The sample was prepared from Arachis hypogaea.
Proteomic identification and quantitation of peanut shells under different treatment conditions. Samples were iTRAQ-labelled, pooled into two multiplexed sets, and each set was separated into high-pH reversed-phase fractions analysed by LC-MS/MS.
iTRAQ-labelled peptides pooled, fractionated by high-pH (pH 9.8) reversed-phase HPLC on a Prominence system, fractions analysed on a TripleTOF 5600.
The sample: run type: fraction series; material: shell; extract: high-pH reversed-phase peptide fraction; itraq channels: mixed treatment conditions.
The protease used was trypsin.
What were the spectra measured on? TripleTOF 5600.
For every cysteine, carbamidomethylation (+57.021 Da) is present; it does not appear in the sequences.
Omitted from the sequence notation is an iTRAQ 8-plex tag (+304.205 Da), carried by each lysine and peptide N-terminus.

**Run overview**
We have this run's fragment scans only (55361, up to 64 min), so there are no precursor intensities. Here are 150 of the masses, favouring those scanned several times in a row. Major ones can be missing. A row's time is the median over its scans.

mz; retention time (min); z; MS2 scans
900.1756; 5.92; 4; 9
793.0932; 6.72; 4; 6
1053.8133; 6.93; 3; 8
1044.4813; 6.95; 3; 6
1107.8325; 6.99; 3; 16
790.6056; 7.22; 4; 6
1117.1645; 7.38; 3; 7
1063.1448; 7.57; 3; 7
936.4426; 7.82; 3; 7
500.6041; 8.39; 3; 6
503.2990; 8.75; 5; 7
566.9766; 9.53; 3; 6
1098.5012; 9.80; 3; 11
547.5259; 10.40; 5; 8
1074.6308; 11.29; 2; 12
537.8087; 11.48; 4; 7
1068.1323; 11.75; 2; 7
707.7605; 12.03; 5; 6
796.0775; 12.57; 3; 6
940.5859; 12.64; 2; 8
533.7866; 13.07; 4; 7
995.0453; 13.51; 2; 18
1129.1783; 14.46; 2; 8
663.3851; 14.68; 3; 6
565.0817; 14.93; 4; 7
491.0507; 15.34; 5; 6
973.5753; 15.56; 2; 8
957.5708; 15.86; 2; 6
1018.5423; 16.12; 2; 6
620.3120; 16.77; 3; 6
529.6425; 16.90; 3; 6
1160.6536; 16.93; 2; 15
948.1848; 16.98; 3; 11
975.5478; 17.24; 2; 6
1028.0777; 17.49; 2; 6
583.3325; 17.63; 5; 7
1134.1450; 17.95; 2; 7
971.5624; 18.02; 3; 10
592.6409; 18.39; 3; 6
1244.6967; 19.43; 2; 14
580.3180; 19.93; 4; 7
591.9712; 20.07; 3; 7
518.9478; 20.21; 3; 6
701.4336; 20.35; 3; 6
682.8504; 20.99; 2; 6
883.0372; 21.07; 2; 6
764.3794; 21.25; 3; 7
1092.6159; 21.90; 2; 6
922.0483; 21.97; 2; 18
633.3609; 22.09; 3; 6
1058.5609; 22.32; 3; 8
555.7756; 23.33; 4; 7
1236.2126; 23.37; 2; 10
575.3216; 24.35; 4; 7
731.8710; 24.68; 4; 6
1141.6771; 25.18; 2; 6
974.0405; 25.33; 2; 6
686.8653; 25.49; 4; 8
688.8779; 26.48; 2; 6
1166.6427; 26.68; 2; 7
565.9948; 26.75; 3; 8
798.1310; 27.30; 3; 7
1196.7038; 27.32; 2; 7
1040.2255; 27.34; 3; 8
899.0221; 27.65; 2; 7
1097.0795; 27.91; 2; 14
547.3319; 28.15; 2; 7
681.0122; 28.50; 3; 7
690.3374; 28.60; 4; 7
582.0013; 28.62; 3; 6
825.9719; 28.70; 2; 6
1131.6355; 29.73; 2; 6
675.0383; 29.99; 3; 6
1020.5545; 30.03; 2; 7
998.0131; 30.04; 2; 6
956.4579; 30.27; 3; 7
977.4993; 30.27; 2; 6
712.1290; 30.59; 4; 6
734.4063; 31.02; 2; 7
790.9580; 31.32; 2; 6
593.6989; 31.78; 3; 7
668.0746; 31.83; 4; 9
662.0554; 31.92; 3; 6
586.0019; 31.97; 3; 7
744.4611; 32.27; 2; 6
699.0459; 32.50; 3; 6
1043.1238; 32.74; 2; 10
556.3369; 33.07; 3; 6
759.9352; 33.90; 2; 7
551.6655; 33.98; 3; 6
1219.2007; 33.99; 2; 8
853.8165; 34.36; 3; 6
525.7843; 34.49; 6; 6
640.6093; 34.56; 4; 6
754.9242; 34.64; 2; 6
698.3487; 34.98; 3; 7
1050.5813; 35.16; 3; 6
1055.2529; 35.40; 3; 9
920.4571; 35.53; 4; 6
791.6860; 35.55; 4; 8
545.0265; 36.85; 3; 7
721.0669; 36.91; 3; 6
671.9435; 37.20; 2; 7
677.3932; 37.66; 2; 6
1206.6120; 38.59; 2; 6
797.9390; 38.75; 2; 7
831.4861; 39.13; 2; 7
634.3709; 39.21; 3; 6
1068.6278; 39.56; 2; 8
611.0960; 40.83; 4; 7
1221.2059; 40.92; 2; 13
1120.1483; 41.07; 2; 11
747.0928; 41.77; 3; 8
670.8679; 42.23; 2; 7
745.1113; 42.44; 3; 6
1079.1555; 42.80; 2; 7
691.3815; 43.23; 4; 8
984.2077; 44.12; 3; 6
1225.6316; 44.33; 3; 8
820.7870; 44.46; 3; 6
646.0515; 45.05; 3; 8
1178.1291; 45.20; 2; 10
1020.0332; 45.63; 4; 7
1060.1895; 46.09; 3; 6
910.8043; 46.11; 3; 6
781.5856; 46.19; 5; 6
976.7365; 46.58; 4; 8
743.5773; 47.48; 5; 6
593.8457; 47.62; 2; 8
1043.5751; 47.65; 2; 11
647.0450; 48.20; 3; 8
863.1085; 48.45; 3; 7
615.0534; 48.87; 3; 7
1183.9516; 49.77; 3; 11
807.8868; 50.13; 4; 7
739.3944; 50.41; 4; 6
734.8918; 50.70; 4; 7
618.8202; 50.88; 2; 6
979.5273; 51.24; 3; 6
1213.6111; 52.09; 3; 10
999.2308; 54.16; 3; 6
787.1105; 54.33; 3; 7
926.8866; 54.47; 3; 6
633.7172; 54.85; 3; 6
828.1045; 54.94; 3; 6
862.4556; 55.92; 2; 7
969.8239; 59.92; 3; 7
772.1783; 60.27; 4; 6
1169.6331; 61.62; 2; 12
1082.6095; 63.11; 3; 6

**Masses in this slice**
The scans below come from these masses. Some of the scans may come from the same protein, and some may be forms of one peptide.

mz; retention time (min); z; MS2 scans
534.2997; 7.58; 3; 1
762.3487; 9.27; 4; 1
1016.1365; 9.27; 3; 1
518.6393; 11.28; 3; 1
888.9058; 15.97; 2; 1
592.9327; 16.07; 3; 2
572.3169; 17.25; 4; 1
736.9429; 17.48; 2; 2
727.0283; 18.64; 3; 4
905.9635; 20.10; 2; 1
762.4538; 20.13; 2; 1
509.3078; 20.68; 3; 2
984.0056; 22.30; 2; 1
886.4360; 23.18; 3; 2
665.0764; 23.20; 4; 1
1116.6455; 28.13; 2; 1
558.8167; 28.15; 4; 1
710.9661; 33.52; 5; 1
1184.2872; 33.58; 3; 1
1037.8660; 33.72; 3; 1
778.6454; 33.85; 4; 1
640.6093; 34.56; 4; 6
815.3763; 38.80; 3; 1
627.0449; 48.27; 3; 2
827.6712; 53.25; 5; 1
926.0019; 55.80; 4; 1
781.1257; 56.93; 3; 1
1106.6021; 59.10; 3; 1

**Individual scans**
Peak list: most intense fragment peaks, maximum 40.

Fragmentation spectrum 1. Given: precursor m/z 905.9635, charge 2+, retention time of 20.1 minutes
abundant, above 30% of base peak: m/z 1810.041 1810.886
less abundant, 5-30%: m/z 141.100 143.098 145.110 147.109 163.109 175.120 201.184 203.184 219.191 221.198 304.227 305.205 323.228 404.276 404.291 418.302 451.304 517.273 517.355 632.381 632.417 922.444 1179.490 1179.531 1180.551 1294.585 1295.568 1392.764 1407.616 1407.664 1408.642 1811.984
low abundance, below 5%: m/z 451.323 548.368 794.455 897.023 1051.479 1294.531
Peak identities: 404.276 is b1, 1407.616 is y11, 1179.531 is y9, 632.381 is b3, 175.120 is y1, 517.273 is y4, 922.444 is y7, 1051.479 is y8, 1294.531 is y10
Potential peptides:
1. VIDQEEFEEVNR, probability 0.99
From: Heat shock 70 kDa protein (Ahy_B09g100118, A0A444XVV2)

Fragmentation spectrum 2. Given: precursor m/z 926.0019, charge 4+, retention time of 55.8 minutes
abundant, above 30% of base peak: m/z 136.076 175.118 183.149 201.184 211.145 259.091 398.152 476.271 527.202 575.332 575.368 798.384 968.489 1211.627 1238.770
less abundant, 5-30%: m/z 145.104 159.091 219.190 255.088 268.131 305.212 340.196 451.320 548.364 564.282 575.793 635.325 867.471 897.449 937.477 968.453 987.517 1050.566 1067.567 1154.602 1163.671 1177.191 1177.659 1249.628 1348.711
Peak identities: 1238.770 is y11, 136.076 is imm. Y, 175.118 is y1, 476.271 is b3, 305.212 is tag ion, 1249.628 is b10, 987.517 is b8, 1348.711 is b11
Potential peptides:
1. GGGVPNSNYVVPLETTFPLTN[Deamidated]SLARPLAEILR, probability 0.30
2. GGGVPNSNYVVPLETTFPLTNSLARPLAEILR picked at isotope +1, probability 0.25
From: DNA repair RAD52-like protein (Ahy_B10g101120, A0A444WYJ9), if the peptide is right

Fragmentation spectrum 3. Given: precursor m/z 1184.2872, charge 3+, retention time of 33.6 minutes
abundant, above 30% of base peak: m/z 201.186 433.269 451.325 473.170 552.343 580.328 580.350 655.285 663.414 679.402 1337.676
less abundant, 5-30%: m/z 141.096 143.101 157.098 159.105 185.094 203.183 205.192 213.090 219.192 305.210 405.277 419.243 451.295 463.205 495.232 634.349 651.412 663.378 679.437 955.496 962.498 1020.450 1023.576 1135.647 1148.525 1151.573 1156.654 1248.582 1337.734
Peak identities: 679.402 is b3, 451.325 is y1, 433.269 is b1, 552.343 is a2, 580.350 is b2, 473.170 is internal PDME, 655.285 is internal PEGSHF, 1151.573 is b7, 651.412 is a3, 955.496 is y14++, 405.277 is a1
Potential peptides:
1. QFVPDMEITYIPEGSHFVHEQVPDK, probability 0.90
From: AB hydrolase-1 domain-containing protein (Ahy_B03g066876, A0A445A5E1)

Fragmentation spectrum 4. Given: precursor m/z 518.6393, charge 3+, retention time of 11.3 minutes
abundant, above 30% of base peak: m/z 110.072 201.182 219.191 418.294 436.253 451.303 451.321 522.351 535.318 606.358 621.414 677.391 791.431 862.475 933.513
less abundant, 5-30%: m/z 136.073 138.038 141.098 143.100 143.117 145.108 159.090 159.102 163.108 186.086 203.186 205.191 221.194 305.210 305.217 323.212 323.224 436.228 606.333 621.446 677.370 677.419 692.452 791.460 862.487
Peak identities: 522.351 is y2, 606.358 is b3, 436.253 is b1, 535.318 is b2, 451.321 is y1, 791.431 is b5, 933.513 is b7, 862.475 is b6, 621.414 is y3, 677.391 is b4, 186.086 is internal AN, 692.452 is y4, 305.210 is tag ion
Potential peptides:
1. MVAANAAVAK, probability 0.99
From: DUF7725 domain-containing protein (Ahy_B10g103801, A0A444X467)

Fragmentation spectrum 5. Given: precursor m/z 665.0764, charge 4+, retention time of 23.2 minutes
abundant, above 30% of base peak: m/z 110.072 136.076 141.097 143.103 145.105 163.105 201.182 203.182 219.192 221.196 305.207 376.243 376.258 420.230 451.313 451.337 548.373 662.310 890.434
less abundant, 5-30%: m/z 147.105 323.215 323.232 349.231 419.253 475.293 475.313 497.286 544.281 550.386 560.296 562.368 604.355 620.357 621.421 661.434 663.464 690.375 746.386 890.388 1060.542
Peak identities: 136.076 is imm. Y, 376.243 is b1, 662.310 is y6, 548.373 is a3, 890.434 is y8, 475.313 is b2, 1060.542 is y10
Potential peptides:
1. AVTNEEEGGYSGVAVVEETEAGR, probability 0.60
From: Plastid lipid-associated protein/fibrillin conserved domain-containing protein (Ahy_A04g021162, A0A445DJV5), if the peptide is right

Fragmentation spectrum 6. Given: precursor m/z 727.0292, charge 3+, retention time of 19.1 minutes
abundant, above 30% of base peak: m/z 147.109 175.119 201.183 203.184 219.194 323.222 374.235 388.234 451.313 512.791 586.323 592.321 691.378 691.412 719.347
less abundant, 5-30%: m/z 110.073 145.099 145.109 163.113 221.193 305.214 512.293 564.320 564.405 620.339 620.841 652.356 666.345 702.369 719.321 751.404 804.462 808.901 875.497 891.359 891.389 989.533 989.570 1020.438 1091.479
Peak identities: 592.321 is b3, 175.119 is y1, 388.234 is y3, 804.462 is b5, 1091.479 is y10, 989.570 is b7, 875.497 is b6, 891.389 is y8, 1020.438 is y9, 305.214 is tag ion, 719.321 is y6, 564.320 is a3
Potential peptides:
1. TGEVIANVAEGDSEDVNR, probability 0.99
From: aldehyde dehydrogenase (NAD(+)) (Ahy_A05g022516, A0A445D0R5)

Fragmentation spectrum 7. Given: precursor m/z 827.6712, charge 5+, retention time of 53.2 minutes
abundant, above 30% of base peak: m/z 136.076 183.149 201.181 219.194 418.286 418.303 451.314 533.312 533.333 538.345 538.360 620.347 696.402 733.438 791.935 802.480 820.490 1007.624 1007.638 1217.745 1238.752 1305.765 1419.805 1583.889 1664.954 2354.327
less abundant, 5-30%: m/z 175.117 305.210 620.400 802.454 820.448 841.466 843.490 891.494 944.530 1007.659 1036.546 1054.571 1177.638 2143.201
Peak identities: 1419.805 is b9, 136.076 is imm. Y, 1238.752 is y11, 1007.638 is b5, 1664.954 is y15, 791.935 is b10++, 1305.765 is b8, 841.466 is b11++, 305.210 is tag ion, 175.117 is y1
Potential peptides:
1. KGGGVPNSNYVVPLETTFPLTN[Deamidated]SLARPLAEILR picked at isotope +1, probability 0.65
From: DNA repair RAD52-like protein (Ahy_B10g101120, A0A444WYJ9), if the peptide is right

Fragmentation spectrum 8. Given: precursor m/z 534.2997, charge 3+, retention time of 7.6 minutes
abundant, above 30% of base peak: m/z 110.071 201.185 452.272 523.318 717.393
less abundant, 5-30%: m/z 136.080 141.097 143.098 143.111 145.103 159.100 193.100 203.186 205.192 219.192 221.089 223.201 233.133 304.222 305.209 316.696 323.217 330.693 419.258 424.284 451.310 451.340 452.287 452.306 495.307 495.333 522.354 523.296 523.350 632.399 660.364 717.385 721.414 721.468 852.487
Peak identities: 110.071 is imm. H, 523.318 is b2, 717.393 is b4, 330.693 is b3++, 451.310 is y1, 424.284 is a1, 452.287 is b1, 522.354 is y2, 632.399 is y3-H2O
Potential peptides:
1. FAHGYAQAK, probability 0.99
From: Dirigent protein (Q45W75)

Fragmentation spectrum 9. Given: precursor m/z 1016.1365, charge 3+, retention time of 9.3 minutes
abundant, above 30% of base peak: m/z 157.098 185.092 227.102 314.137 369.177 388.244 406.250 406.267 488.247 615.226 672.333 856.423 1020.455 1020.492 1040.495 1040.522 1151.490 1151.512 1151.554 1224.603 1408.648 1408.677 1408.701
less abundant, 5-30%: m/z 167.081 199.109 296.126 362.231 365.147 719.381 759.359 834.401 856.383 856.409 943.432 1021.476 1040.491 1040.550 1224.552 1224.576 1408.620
Peak identities: 856.423 is y8, 672.333 is y6, 1151.512 is b8, 1020.492 is b7, 1040.495 is y10, 406.267 is b1, 488.247 is y4, 1408.677 is y14, 615.226 is internal PTDDAD, 369.177 is internal SPSP, 1224.576 is y12, 759.359 is y7, 719.381 is b4, 834.401 is b5, 943.432 is y9
Potential peptides:
1. TPTDDADMPESSSPSPSPSPSPSPSER, probability 0.99
From: STI1 domain-containing protein (Ahy_A05g025844, A0A445D9P5)

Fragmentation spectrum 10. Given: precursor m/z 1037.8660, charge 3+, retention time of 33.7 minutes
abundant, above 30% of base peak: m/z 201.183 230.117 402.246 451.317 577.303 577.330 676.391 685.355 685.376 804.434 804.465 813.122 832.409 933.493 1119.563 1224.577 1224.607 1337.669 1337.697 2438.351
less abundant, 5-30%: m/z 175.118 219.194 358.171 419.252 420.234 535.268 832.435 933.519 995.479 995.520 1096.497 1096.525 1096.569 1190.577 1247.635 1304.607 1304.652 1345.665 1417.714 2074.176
Peak identities: 1224.607 is y11, 685.355 is y6, 402.246 is y3, 676.391 is b4, 1337.697 is y12, 577.330 is b3, 804.465 is b5, 933.493 is b6, 1119.563 is b8, 1304.652 is b11, 832.435 is y7, 175.118 is y1, 995.479 is y8, 1190.577 is b9, 1417.714 is b12, 1096.525 is y9, 358.171 is internal TQQ, 1247.635 is b10
Potential peptides:
1. GTNVQEGEAGGITQQIGATYFPADNIR, probability 0.99
From: Eukaryotic translation initiation factor 5B (Ahy_A09g041678, A0A445BDH9)

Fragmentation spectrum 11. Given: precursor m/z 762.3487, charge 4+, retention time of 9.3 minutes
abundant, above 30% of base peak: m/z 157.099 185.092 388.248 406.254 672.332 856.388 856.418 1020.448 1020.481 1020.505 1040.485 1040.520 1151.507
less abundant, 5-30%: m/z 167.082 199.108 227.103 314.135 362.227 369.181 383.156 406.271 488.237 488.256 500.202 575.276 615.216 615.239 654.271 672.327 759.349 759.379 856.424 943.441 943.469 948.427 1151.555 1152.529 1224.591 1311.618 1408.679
The same neutral mass as scan 9, at another charge and at about the same time. Recurring here: scan 9's y4, y6, y7, y8, y9, y10, y12 and y14.
Peak identities: 856.418 is y8, 1020.481 is b7, 672.332 is y6, 406.254 is b1, 185.092 is internal SP, 1040.485 is y10, 1151.507 is b8, 314.135 is internal PTD, 227.103 is internal PE, 167.082 is internal SP-H2O, 488.237 is y4, 943.441 is y9, 1224.591 is y12, 575.276 is y5, 199.108 is internal PT, 759.349 is y7, 948.427 is y19++, 1408.679 is y14, 1311.618 is y13
Potential peptides:
1. TPTDDADMPESSSPSPSPSPSPSPSER, probability 0.99
From: STI1 domain-containing protein (Ahy_A05g025844, A0A445D9P5)

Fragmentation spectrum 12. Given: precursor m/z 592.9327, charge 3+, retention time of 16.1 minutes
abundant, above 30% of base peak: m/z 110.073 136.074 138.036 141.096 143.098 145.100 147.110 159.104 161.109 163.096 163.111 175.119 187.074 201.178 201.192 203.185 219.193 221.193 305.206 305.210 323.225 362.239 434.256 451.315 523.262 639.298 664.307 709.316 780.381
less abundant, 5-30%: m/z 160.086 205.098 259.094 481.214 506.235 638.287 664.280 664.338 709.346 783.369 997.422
Peak identities: 664.307 is b3, 175.119 is y1, 434.256 is b1, 523.262 is y4, 305.210 is tag ion, 709.316 is y6, 506.235 is y4-NH3, 638.287 is y5
Potential peptides:
1. EN[Deamidated]DFGEAADNFSR, probability 0.95
From: Tetratricopeptide SHNi-TPR domain-containing protein (Ahy_B05g079494, A0A444Z9Z3)

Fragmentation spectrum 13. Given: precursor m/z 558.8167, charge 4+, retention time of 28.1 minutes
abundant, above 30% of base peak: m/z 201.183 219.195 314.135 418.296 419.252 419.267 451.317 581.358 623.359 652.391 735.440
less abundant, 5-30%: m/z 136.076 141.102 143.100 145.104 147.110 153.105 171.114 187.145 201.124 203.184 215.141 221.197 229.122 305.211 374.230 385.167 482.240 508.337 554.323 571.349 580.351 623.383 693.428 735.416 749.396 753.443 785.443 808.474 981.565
Peak identities: 419.252 is b1, 451.317 is y1, 623.359 is y3, 314.135 is internal PTD, 305.211 is tag ion, 508.337 is y2, 808.474 is y13++, 385.167 is internal APTD, 554.323 is precursor-H2O++++, 785.443 is b5
Potential peptides:
1. NPTPAPTDALTLLN[Deamidated]GK, probability 0.75
From: Plastid lipid-associated protein/fibrillin conserved domain-containing protein (Ahy_A04g021162, A0A445DJV5), if the peptide is right

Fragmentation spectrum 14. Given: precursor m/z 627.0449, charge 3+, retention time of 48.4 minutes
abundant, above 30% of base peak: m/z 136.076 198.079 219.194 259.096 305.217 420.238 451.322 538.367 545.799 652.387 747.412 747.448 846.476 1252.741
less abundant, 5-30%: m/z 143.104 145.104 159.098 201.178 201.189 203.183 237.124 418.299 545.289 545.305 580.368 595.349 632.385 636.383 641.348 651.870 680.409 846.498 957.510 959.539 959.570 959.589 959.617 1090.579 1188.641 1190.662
Peak identities: 451.322 is y1, 747.412 is b4, 420.238 is b1, 846.498 is b5, 959.570 is b6, 632.385 is b3
Potential peptides:
1. DLVDVLLEVQK, probability 0.98
From: Uncharacterized protein (Ahy_A03g013991, A0A445DWN4)

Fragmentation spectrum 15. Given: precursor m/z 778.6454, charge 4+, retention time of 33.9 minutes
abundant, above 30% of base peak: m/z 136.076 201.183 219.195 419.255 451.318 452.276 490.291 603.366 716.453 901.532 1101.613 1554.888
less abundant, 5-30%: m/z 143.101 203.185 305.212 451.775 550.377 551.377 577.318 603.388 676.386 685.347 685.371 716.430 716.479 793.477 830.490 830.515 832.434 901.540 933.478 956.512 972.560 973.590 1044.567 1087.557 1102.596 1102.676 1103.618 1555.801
Same neutral mass as scan 10, in a different charge state and at about the same time. The peaks in common include that scan's b3, b4, b6, y6 and y7.
Peak identities: 136.076 is imm. Y, 933.478 is b6, 577.318 is b3, 685.371 is y6, 832.434 is y7, 676.386 is b4
Potential peptides:
1. GTNVQEGEAGGITQQIGATYFPADNIR, probability 0.60
From: Eukaryotic translation initiation factor 5B (Ahy_A09g041678, A0A445BDH9), if the peptide is right

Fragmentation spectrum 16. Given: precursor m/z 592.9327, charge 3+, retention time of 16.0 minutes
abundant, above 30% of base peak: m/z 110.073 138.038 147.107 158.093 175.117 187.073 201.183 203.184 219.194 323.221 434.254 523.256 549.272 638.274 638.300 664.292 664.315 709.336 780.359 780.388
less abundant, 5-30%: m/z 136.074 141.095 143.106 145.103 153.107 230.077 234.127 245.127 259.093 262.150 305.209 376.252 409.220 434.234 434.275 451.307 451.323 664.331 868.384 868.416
Same precursor as scan 12 and at about the same time. The peaks in common include that scan's b1, b3, y1, y4 and y5.
Peak identities: 523.256 is y4, 434.254 is b1, 638.300 is y5, 780.359 is y7, 709.336 is y6, 664.315 is b3, 175.117 is y1, 549.272 is b2, 158.093 is y1-NH3, 245.127 is y2-NH3, 409.220 is y3, 305.209 is tag ion, 868.384 is b5, 262.150 is y2
Potential peptides:
1. EN[Deamidated]DFGEAADNFSR, probability 0.99
From: Tetratricopeptide SHNi-TPR domain-containing protein (Ahy_B05g079494, A0A444Z9Z3)

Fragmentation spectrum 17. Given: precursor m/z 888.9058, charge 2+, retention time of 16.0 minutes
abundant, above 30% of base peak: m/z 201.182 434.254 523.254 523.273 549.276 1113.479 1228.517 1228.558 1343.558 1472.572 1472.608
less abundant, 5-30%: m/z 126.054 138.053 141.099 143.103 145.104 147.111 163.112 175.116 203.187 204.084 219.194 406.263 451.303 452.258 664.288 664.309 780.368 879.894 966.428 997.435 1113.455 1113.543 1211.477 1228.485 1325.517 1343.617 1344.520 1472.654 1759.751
The same neutral mass as scan 12, in a different charge state and at about the same time. Recurring here: scan 12's b1, b3, y1 and y4.
Peak identities: 549.276 is b2, 434.254 is b1, 1228.517 is y11, 1113.479 is y10, 523.254 is y4, 1343.558 is y12, 780.368 is y7, 664.309 is b3, 175.116 is y1, 1325.517 is y12-H2O, 879.894 is precursor-H2O++, 997.435 is b6, 966.428 is y9, 1211.477 is y11-NH3, 406.263 is a1
Potential peptides:
1. EN[Deamidated]DFGEAADNFSR, probability 0.99
From: Tetratricopeptide SHNi-TPR domain-containing protein (Ahy_B05g079494, A0A444Z9Z3)

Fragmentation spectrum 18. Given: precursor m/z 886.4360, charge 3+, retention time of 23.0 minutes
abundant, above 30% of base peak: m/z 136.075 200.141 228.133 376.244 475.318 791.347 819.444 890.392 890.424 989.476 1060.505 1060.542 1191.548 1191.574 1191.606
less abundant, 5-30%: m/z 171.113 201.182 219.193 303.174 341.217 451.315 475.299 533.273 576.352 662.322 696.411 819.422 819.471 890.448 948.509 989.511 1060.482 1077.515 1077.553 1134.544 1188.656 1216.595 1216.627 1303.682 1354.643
Peak identities: 376.244 is b1, 136.075 is imm. Y, 989.476 is y9, 1060.542 is y10, 228.133 is internal GVA, 475.318 is b2, 890.424 is y8, 819.444 is b5, 1191.574 is b9, 1060.505 is b7-NH3, 791.347 is y7, 533.273 is y5, 303.174 is y3, 1354.643 is b10, 948.509 is b6, 1134.544 is b8, 1077.553 is b7, 1216.627 is y12, 662.322 is y6, 171.113 is internal VA
Potential peptides:
1. AVTNEEEGGYSGVAVVEETEAGR, probability 0.99
From: Plastid lipid-associated protein/fibrillin conserved domain-containing protein (Ahy_A04g021162, A0A445DJV5)

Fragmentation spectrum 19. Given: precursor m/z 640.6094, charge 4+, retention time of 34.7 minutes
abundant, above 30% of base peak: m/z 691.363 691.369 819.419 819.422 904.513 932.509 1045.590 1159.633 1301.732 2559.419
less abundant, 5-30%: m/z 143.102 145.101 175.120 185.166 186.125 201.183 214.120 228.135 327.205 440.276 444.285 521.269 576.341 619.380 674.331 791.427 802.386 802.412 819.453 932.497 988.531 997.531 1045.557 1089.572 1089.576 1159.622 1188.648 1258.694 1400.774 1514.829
Peak identities: 691.363 is y6, 175.120 is y1, 674.331 is y6-NH3
Potential peptides:
1. GQLGVCRPRLLSRASVAVCR, probability 0.30
2. VEDVNDVIIVGGCSHIPK, probability 0.15

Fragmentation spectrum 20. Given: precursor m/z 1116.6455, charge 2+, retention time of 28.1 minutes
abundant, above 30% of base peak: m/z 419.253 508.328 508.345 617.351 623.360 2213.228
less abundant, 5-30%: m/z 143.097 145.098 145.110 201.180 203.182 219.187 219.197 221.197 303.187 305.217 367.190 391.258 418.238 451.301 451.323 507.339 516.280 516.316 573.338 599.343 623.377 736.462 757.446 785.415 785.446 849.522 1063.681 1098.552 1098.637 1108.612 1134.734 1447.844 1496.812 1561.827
Peak identities: 419.253 is b1, 508.345 is y2, 623.360 is y3, 617.351 is b3, 785.446 is b5, 1447.844 is y11, 1098.552 is b8, 1496.812 is b12, 599.343 is b3-H2O, 736.462 is y4, 849.522 is y5, 451.323 is y1, 757.446 is a5, 1063.681 is y7, 391.258 is a1, 516.316 is b2
Potential peptides:
1. NPTPAPTDALTLLN[Deamidated]GK, probability 0.99
From: Plastid lipid-associated protein/fibrillin conserved domain-containing protein (Ahy_A04g021162, A0A445DJV5)

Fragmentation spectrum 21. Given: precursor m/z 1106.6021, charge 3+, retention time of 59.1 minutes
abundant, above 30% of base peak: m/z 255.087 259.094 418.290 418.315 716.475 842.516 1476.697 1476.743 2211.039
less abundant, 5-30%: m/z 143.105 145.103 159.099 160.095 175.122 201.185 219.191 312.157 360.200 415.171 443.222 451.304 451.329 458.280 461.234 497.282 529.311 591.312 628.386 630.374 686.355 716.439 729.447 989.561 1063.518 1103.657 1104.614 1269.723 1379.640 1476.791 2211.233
Peak identities: 418.290 is b1, 1476.697 is y14, 842.516 is b5, 1269.723 is b9-H2O, 529.311 is y5, 729.447 is b4, 628.386 is y6, 312.157 is internal PDV, 686.355 is internal PDVLFN, 458.280 is y4, 175.122 is y1, 1379.640 is y13, 630.374 is b3, 1103.657 is b7
Potential peptides:
1. IPDVLFNPSLVQTIPGMESFAEVAPSVR, probability 0.90
From: Actin-related protein 4 (Ahy_B09g095325, A0A444XDK0)

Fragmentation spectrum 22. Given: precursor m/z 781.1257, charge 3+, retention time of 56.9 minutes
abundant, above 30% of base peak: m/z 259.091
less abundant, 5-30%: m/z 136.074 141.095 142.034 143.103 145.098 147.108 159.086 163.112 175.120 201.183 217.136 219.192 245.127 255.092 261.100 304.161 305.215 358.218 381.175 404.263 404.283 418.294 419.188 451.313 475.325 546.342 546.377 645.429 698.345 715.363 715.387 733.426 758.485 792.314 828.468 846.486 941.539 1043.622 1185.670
Peak identities: 645.429 is b4, 1185.670 is y11, 715.363 is y7, 404.283 is b1, 828.468 is y8, 475.325 is b2, 358.218 is internal IPF, 175.120 is y1, 1043.622 is b8, 305.215 is tag ion, 941.539 is y9, 698.345 is y7-NH3
Potential peptides:
1. VAAVIN[Deamidated]LGIPFILPGESAVR, probability 0.50
2. VAAVINLGIPFILPGESAVR picked at isotope +1, probability 0.35
From: AB hydrolase-1 domain-containing protein (Ahy_B03g066876, A0A445A5E1)

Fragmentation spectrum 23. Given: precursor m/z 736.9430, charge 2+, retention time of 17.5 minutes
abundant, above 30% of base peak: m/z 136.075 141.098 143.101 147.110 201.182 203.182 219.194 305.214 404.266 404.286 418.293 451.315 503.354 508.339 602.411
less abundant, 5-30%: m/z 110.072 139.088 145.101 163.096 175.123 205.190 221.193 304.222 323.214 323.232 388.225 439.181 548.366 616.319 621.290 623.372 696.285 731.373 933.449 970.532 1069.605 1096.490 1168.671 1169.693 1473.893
Peak identities: 404.286 is b1, 305.214 is tag ion, 451.315 is y1, 503.354 is b2, 508.339 is y2, 602.411 is b3, 970.532 is y6, 1069.605 is y7, 623.372 is y3
Potential peptides:
1. VVVTFDGK, probability 0.99
From: Cyanate hydratase (CYN, A0A445C853)

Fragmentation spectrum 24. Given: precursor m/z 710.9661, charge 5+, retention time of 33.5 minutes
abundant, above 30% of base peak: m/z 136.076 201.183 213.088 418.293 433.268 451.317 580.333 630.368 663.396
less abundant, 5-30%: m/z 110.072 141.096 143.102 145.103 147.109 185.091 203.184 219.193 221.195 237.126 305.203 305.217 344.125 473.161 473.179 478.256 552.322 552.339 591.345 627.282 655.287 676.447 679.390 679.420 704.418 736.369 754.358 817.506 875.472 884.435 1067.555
Peak identities: 433.268 is b1, 136.076 is imm. Y, 451.317 is y1, 580.333 is b2, 663.396 is y3, 552.339 is a2, 344.125 is internal PDM, 679.420 is b3, 110.072 is imm. H
Potential peptides:
1. QFVPDMEITYIPEGSHFVHEQVPDK, probability 0.60
From: AB hydrolase-1 domain-containing protein (Ahy_B03g066876, A0A445A5E1), if the peptide is right

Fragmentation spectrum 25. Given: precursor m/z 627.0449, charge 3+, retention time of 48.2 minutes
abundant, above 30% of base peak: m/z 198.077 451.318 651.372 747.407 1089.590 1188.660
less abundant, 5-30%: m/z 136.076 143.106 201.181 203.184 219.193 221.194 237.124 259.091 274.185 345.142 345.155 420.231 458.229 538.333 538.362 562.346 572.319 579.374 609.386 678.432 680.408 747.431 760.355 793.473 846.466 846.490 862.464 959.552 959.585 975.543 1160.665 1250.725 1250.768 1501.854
Same precursor as scan 14 and at about the same time. Shared peaks include that scan's b4, b5, b6 and y1.
Peak identities: 451.318 is y1, 747.407 is b4, 846.490 is b5, 959.585 is b6, 562.346 is y2-NH3, 678.432 is y3, 579.374 is y2
Potential peptides:
1. DLVDVLLEVQK, probability 0.99
From: Uncharacterized protein (Ahy_A03g013991, A0A445DWN4)
Probable co-eluting peptide: RDGQTLNVLVTYDANSK, 4+, precursor 626.35. Ions: 862.464 is b5, 975.543 is b6, 1089.590 is b7, 1188.660 is b8, 1501.854 is b11

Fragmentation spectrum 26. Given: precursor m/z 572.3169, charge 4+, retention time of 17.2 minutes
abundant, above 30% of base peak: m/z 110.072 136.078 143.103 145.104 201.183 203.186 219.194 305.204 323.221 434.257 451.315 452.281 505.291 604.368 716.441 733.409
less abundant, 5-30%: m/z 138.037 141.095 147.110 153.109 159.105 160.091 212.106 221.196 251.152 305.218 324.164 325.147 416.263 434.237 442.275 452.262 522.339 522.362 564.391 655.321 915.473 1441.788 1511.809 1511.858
Peak identities: 110.072 is imm. H, 452.281 is b1, 451.315 is y1, 136.078 is imm. Y, 716.441 is y4, 522.362 is y2, 1511.809 is y11
Potential peptides:
1. FPPEPN[Deamidated]GYLHIGHAK, probability 0.45
2. FPPEPNGYLHIGHAK picked at isotope +1, probability 0.10
From: glutamine--tRNA ligase (Ahy_B09g099860, A0A444XUY1), if the peptide is right

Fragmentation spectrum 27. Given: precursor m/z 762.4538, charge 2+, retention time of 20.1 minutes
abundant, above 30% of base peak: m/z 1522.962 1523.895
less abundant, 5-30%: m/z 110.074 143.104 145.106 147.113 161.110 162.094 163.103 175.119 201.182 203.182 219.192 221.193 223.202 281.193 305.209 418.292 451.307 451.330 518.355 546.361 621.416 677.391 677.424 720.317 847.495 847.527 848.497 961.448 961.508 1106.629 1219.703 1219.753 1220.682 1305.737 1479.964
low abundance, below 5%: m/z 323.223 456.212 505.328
Peak identities: 418.292 is b1, 847.527 is y5, 546.361 is b3, 1106.629 is y8, 677.391 is b4, 621.416 is y3, 518.355 is a3
Potential peptides:
1. LGAMPEGLK, probability 0.90
From: STI1 domain-containing protein (Ahy_A05g025844, A0A445D9P5)

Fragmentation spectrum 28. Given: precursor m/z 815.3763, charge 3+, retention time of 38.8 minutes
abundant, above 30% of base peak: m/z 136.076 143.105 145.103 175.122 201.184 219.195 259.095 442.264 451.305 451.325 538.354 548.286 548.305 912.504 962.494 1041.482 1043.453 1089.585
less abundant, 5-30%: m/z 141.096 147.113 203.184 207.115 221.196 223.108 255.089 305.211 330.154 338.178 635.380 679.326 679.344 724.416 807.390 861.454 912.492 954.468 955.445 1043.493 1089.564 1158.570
Peak identities: 136.076 is imm. Y, 175.122 is y1, 548.305 is b2, 635.380 is y5, 679.344 is b3, 338.178 is y2, 1158.570 is y9, 807.390 is b4
Potential peptides:
1. QDMQSDNYNMYDLIAYR, probability 0.90
From: glutamine--tRNA ligase (Ahy_B09g099860, A0A444XUY1)

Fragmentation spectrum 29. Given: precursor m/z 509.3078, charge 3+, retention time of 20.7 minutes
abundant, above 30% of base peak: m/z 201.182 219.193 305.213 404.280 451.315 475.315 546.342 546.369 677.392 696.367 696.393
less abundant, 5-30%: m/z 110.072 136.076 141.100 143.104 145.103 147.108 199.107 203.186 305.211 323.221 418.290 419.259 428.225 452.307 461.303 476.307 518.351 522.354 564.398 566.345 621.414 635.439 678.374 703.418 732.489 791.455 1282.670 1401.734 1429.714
Peak identities: 451.315 is y1, 677.392 is b4, 475.315 is b2, 564.398 is y2, 518.351 is a3, 418.290 is b1, 621.414 is y3, 305.211 is tag ion
Potential peptides:
1. LGAMPEGLK picked at isotope +2, probability 0.99
From: STI1 domain-containing protein (Ahy_A05g025844, A0A445D9P5)

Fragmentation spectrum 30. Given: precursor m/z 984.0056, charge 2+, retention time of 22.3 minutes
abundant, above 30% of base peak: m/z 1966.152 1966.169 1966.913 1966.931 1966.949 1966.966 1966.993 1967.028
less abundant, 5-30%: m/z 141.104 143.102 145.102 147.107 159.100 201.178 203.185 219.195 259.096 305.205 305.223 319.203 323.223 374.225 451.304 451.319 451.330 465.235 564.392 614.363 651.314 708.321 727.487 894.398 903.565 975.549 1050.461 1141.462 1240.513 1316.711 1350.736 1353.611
Peak identities: 1966.993 is precursor, 1353.611 is b9, 465.235 is b1, 1141.462 is b7, 708.321 is b4, 651.314 is b3, 1240.513 is b8, 451.319 is y1, 1316.711 is y8, 894.398 is b5
Potential peptides:
1. CGEGWSCVIYK, probability 0.90
From: Uncharacterized protein (Ahy_Scaffold1g107437, A0A444WVW5)

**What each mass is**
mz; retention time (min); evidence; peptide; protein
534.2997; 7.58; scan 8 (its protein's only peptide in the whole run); FAHGYAQAK; Dirigent protein (Q45W75) (rests on one peptide)
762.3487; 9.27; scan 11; TPTDDADMPESSSPSPSPSPSPSPSER; STI1 domain-containing protein (A0A445D9P5)
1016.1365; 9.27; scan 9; TPTDDADMPESSSPSPSPSPSPSPSER; STI1 domain-containing protein (A0A445D9P5)
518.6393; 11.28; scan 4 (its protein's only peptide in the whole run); MVAANAAVAK; DUF7725 domain-containing protein (A0A444X467) (rests on one peptide)
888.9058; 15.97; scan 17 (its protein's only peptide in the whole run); EN[Deamidated]DFGEAADNFSR; Tetratricopeptide SHNi-TPR domain-containing protein (A0A444Z9Z3) (rests on one peptide)
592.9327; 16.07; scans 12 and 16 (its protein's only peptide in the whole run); EN[Deamidated]DFGEAADNFSR; Tetratricopeptide SHNi-TPR domain-containing protein (A0A444Z9Z3) (rests on one peptide)
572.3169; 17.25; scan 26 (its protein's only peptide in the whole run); FPPEPN[Deamidated]GYLHIGHAK (only a guess); glutamine--tRNA ligase (A0A444XUY1), if the peptide is right (rests on one peptide)
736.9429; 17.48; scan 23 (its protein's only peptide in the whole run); VVVTFDGK; CYN (rests on one peptide)
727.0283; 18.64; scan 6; TGEVIANVAEGDSEDVNR; aldehyde dehydrogenase (NAD(+)) (A0A445D0R5)
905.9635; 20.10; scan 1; VIDQEEFEEVNR; Heat shock 70 kDa protein (A0A444XVV2)
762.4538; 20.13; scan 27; LGAMPEGLK; STI1 domain-containing protein (A0A445D9P5)
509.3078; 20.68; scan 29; LGAMPEGLK picked at isotope +2; STI1 domain-containing protein (A0A445D9P5)
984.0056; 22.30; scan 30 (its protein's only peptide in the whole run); CGEGWSCVIYK; Uncharacterized protein (A0A444WVW5) (rests on one peptide)
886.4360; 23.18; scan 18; AVTNEEEGGYSGVAVVEETEAGR; Plastid lipid-associated protein/fibrillin conserved domain-containing protein (A0A445DJV5)
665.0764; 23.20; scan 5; AVTNEEEGGYSGVAVVEETEAGR (uncertain); Plastid lipid-associated protein/fibrillin conserved domain-containing protein (A0A445DJV5), if the peptide is right
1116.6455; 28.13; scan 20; NPTPAPTDALTLLN[Deamidated]GK; Plastid lipid-associated protein/fibrillin conserved domain-containing protein (A0A445DJV5)
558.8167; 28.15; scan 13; NPTPAPTDALTLLN[Deamidated]GK (uncertain); Plastid lipid-associated protein/fibrillin conserved domain-containing protein (A0A445DJV5), if the peptide is right
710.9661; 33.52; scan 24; QFVPDMEITYIPEGSHFVHEQVPDK (uncertain); AB hydrolase-1 domain-containing protein (A0A445A5E1), if the peptide is right
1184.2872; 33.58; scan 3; QFVPDMEITYIPEGSHFVHEQVPDK; AB hydrolase-1 domain-containing protein (A0A445A5E1)
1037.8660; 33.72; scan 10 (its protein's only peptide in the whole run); GTNVQEGEAGGITQQIGATYFPADNIR; Eukaryotic translation initiation factor 5B (A0A445BDH9) (rests on one peptide)
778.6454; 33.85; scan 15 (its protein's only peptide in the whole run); GTNVQEGEAGGITQQIGATYFPADNIR (uncertain); Eukaryotic translation initiation factor 5B (A0A445BDH9), if the peptide is right (rests on one peptide)
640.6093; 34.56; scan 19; GQLGVCRPRLLSRASVAVCR (only a guess); -
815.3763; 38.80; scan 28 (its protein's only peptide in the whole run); QDMQSDNYNMYDLIAYR; glutamine--tRNA ligase (A0A444XUY1) (rests on one peptide)
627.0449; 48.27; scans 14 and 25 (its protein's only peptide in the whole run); DLVDVLLEVQK; Uncharacterized protein (A0A445DWN4) (rests on one peptide)
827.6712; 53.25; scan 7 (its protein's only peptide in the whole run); KGGGVPNSNYVVPLETTFPLTN[Deamidated]SLARPLAEILR picked at isotope +1 (uncertain); DNA repair RAD52-like protein (A0A444WYJ9), if the peptide is right (rests on one peptide)
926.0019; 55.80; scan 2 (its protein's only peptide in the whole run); GGGVPNSNYVVPLETTFPLTN[Deamidated]SLARPLAEILR (only a guess); DNA repair RAD52-like protein (A0A444WYJ9), if the peptide is right (rests on one peptide)
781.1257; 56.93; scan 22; VAAVIN[Deamidated]LGIPFILPGESAVR (uncertain); AB hydrolase-1 domain-containing protein (A0A445A5E1)
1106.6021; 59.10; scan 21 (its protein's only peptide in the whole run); IPDVLFNPSLVQTIPGMESFAEVAPSVR; Actin-related protein 4 (A0A444XDK0) (rests on one peptide)

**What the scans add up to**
- Scans 3 and 22: 2 peptides of AB hydrolase-1 domain-containing protein (Ahy_B03g066876, A0A445A5E1). These scans cover residues 119-138 and 275-299 of its 921 residues. Scan 24 may belong here too.
- Scans 9, 11, 27 and 29: 2 peptides of STI1 domain-containing protein (Ahy_A05g025844, A0A445D9P5). These scans cover residues 193-219 and 442-450 of its 590 residues.
- Scans 18 and 20: 2 peptides of Plastid lipid-associated protein/fibrillin conserved domain-containing protein (Ahy_A04g021162, A0A445DJV5). These scans cover residues 64-86 and 123-138 of its 310 residues. Scans 5 and 13 may belong here too.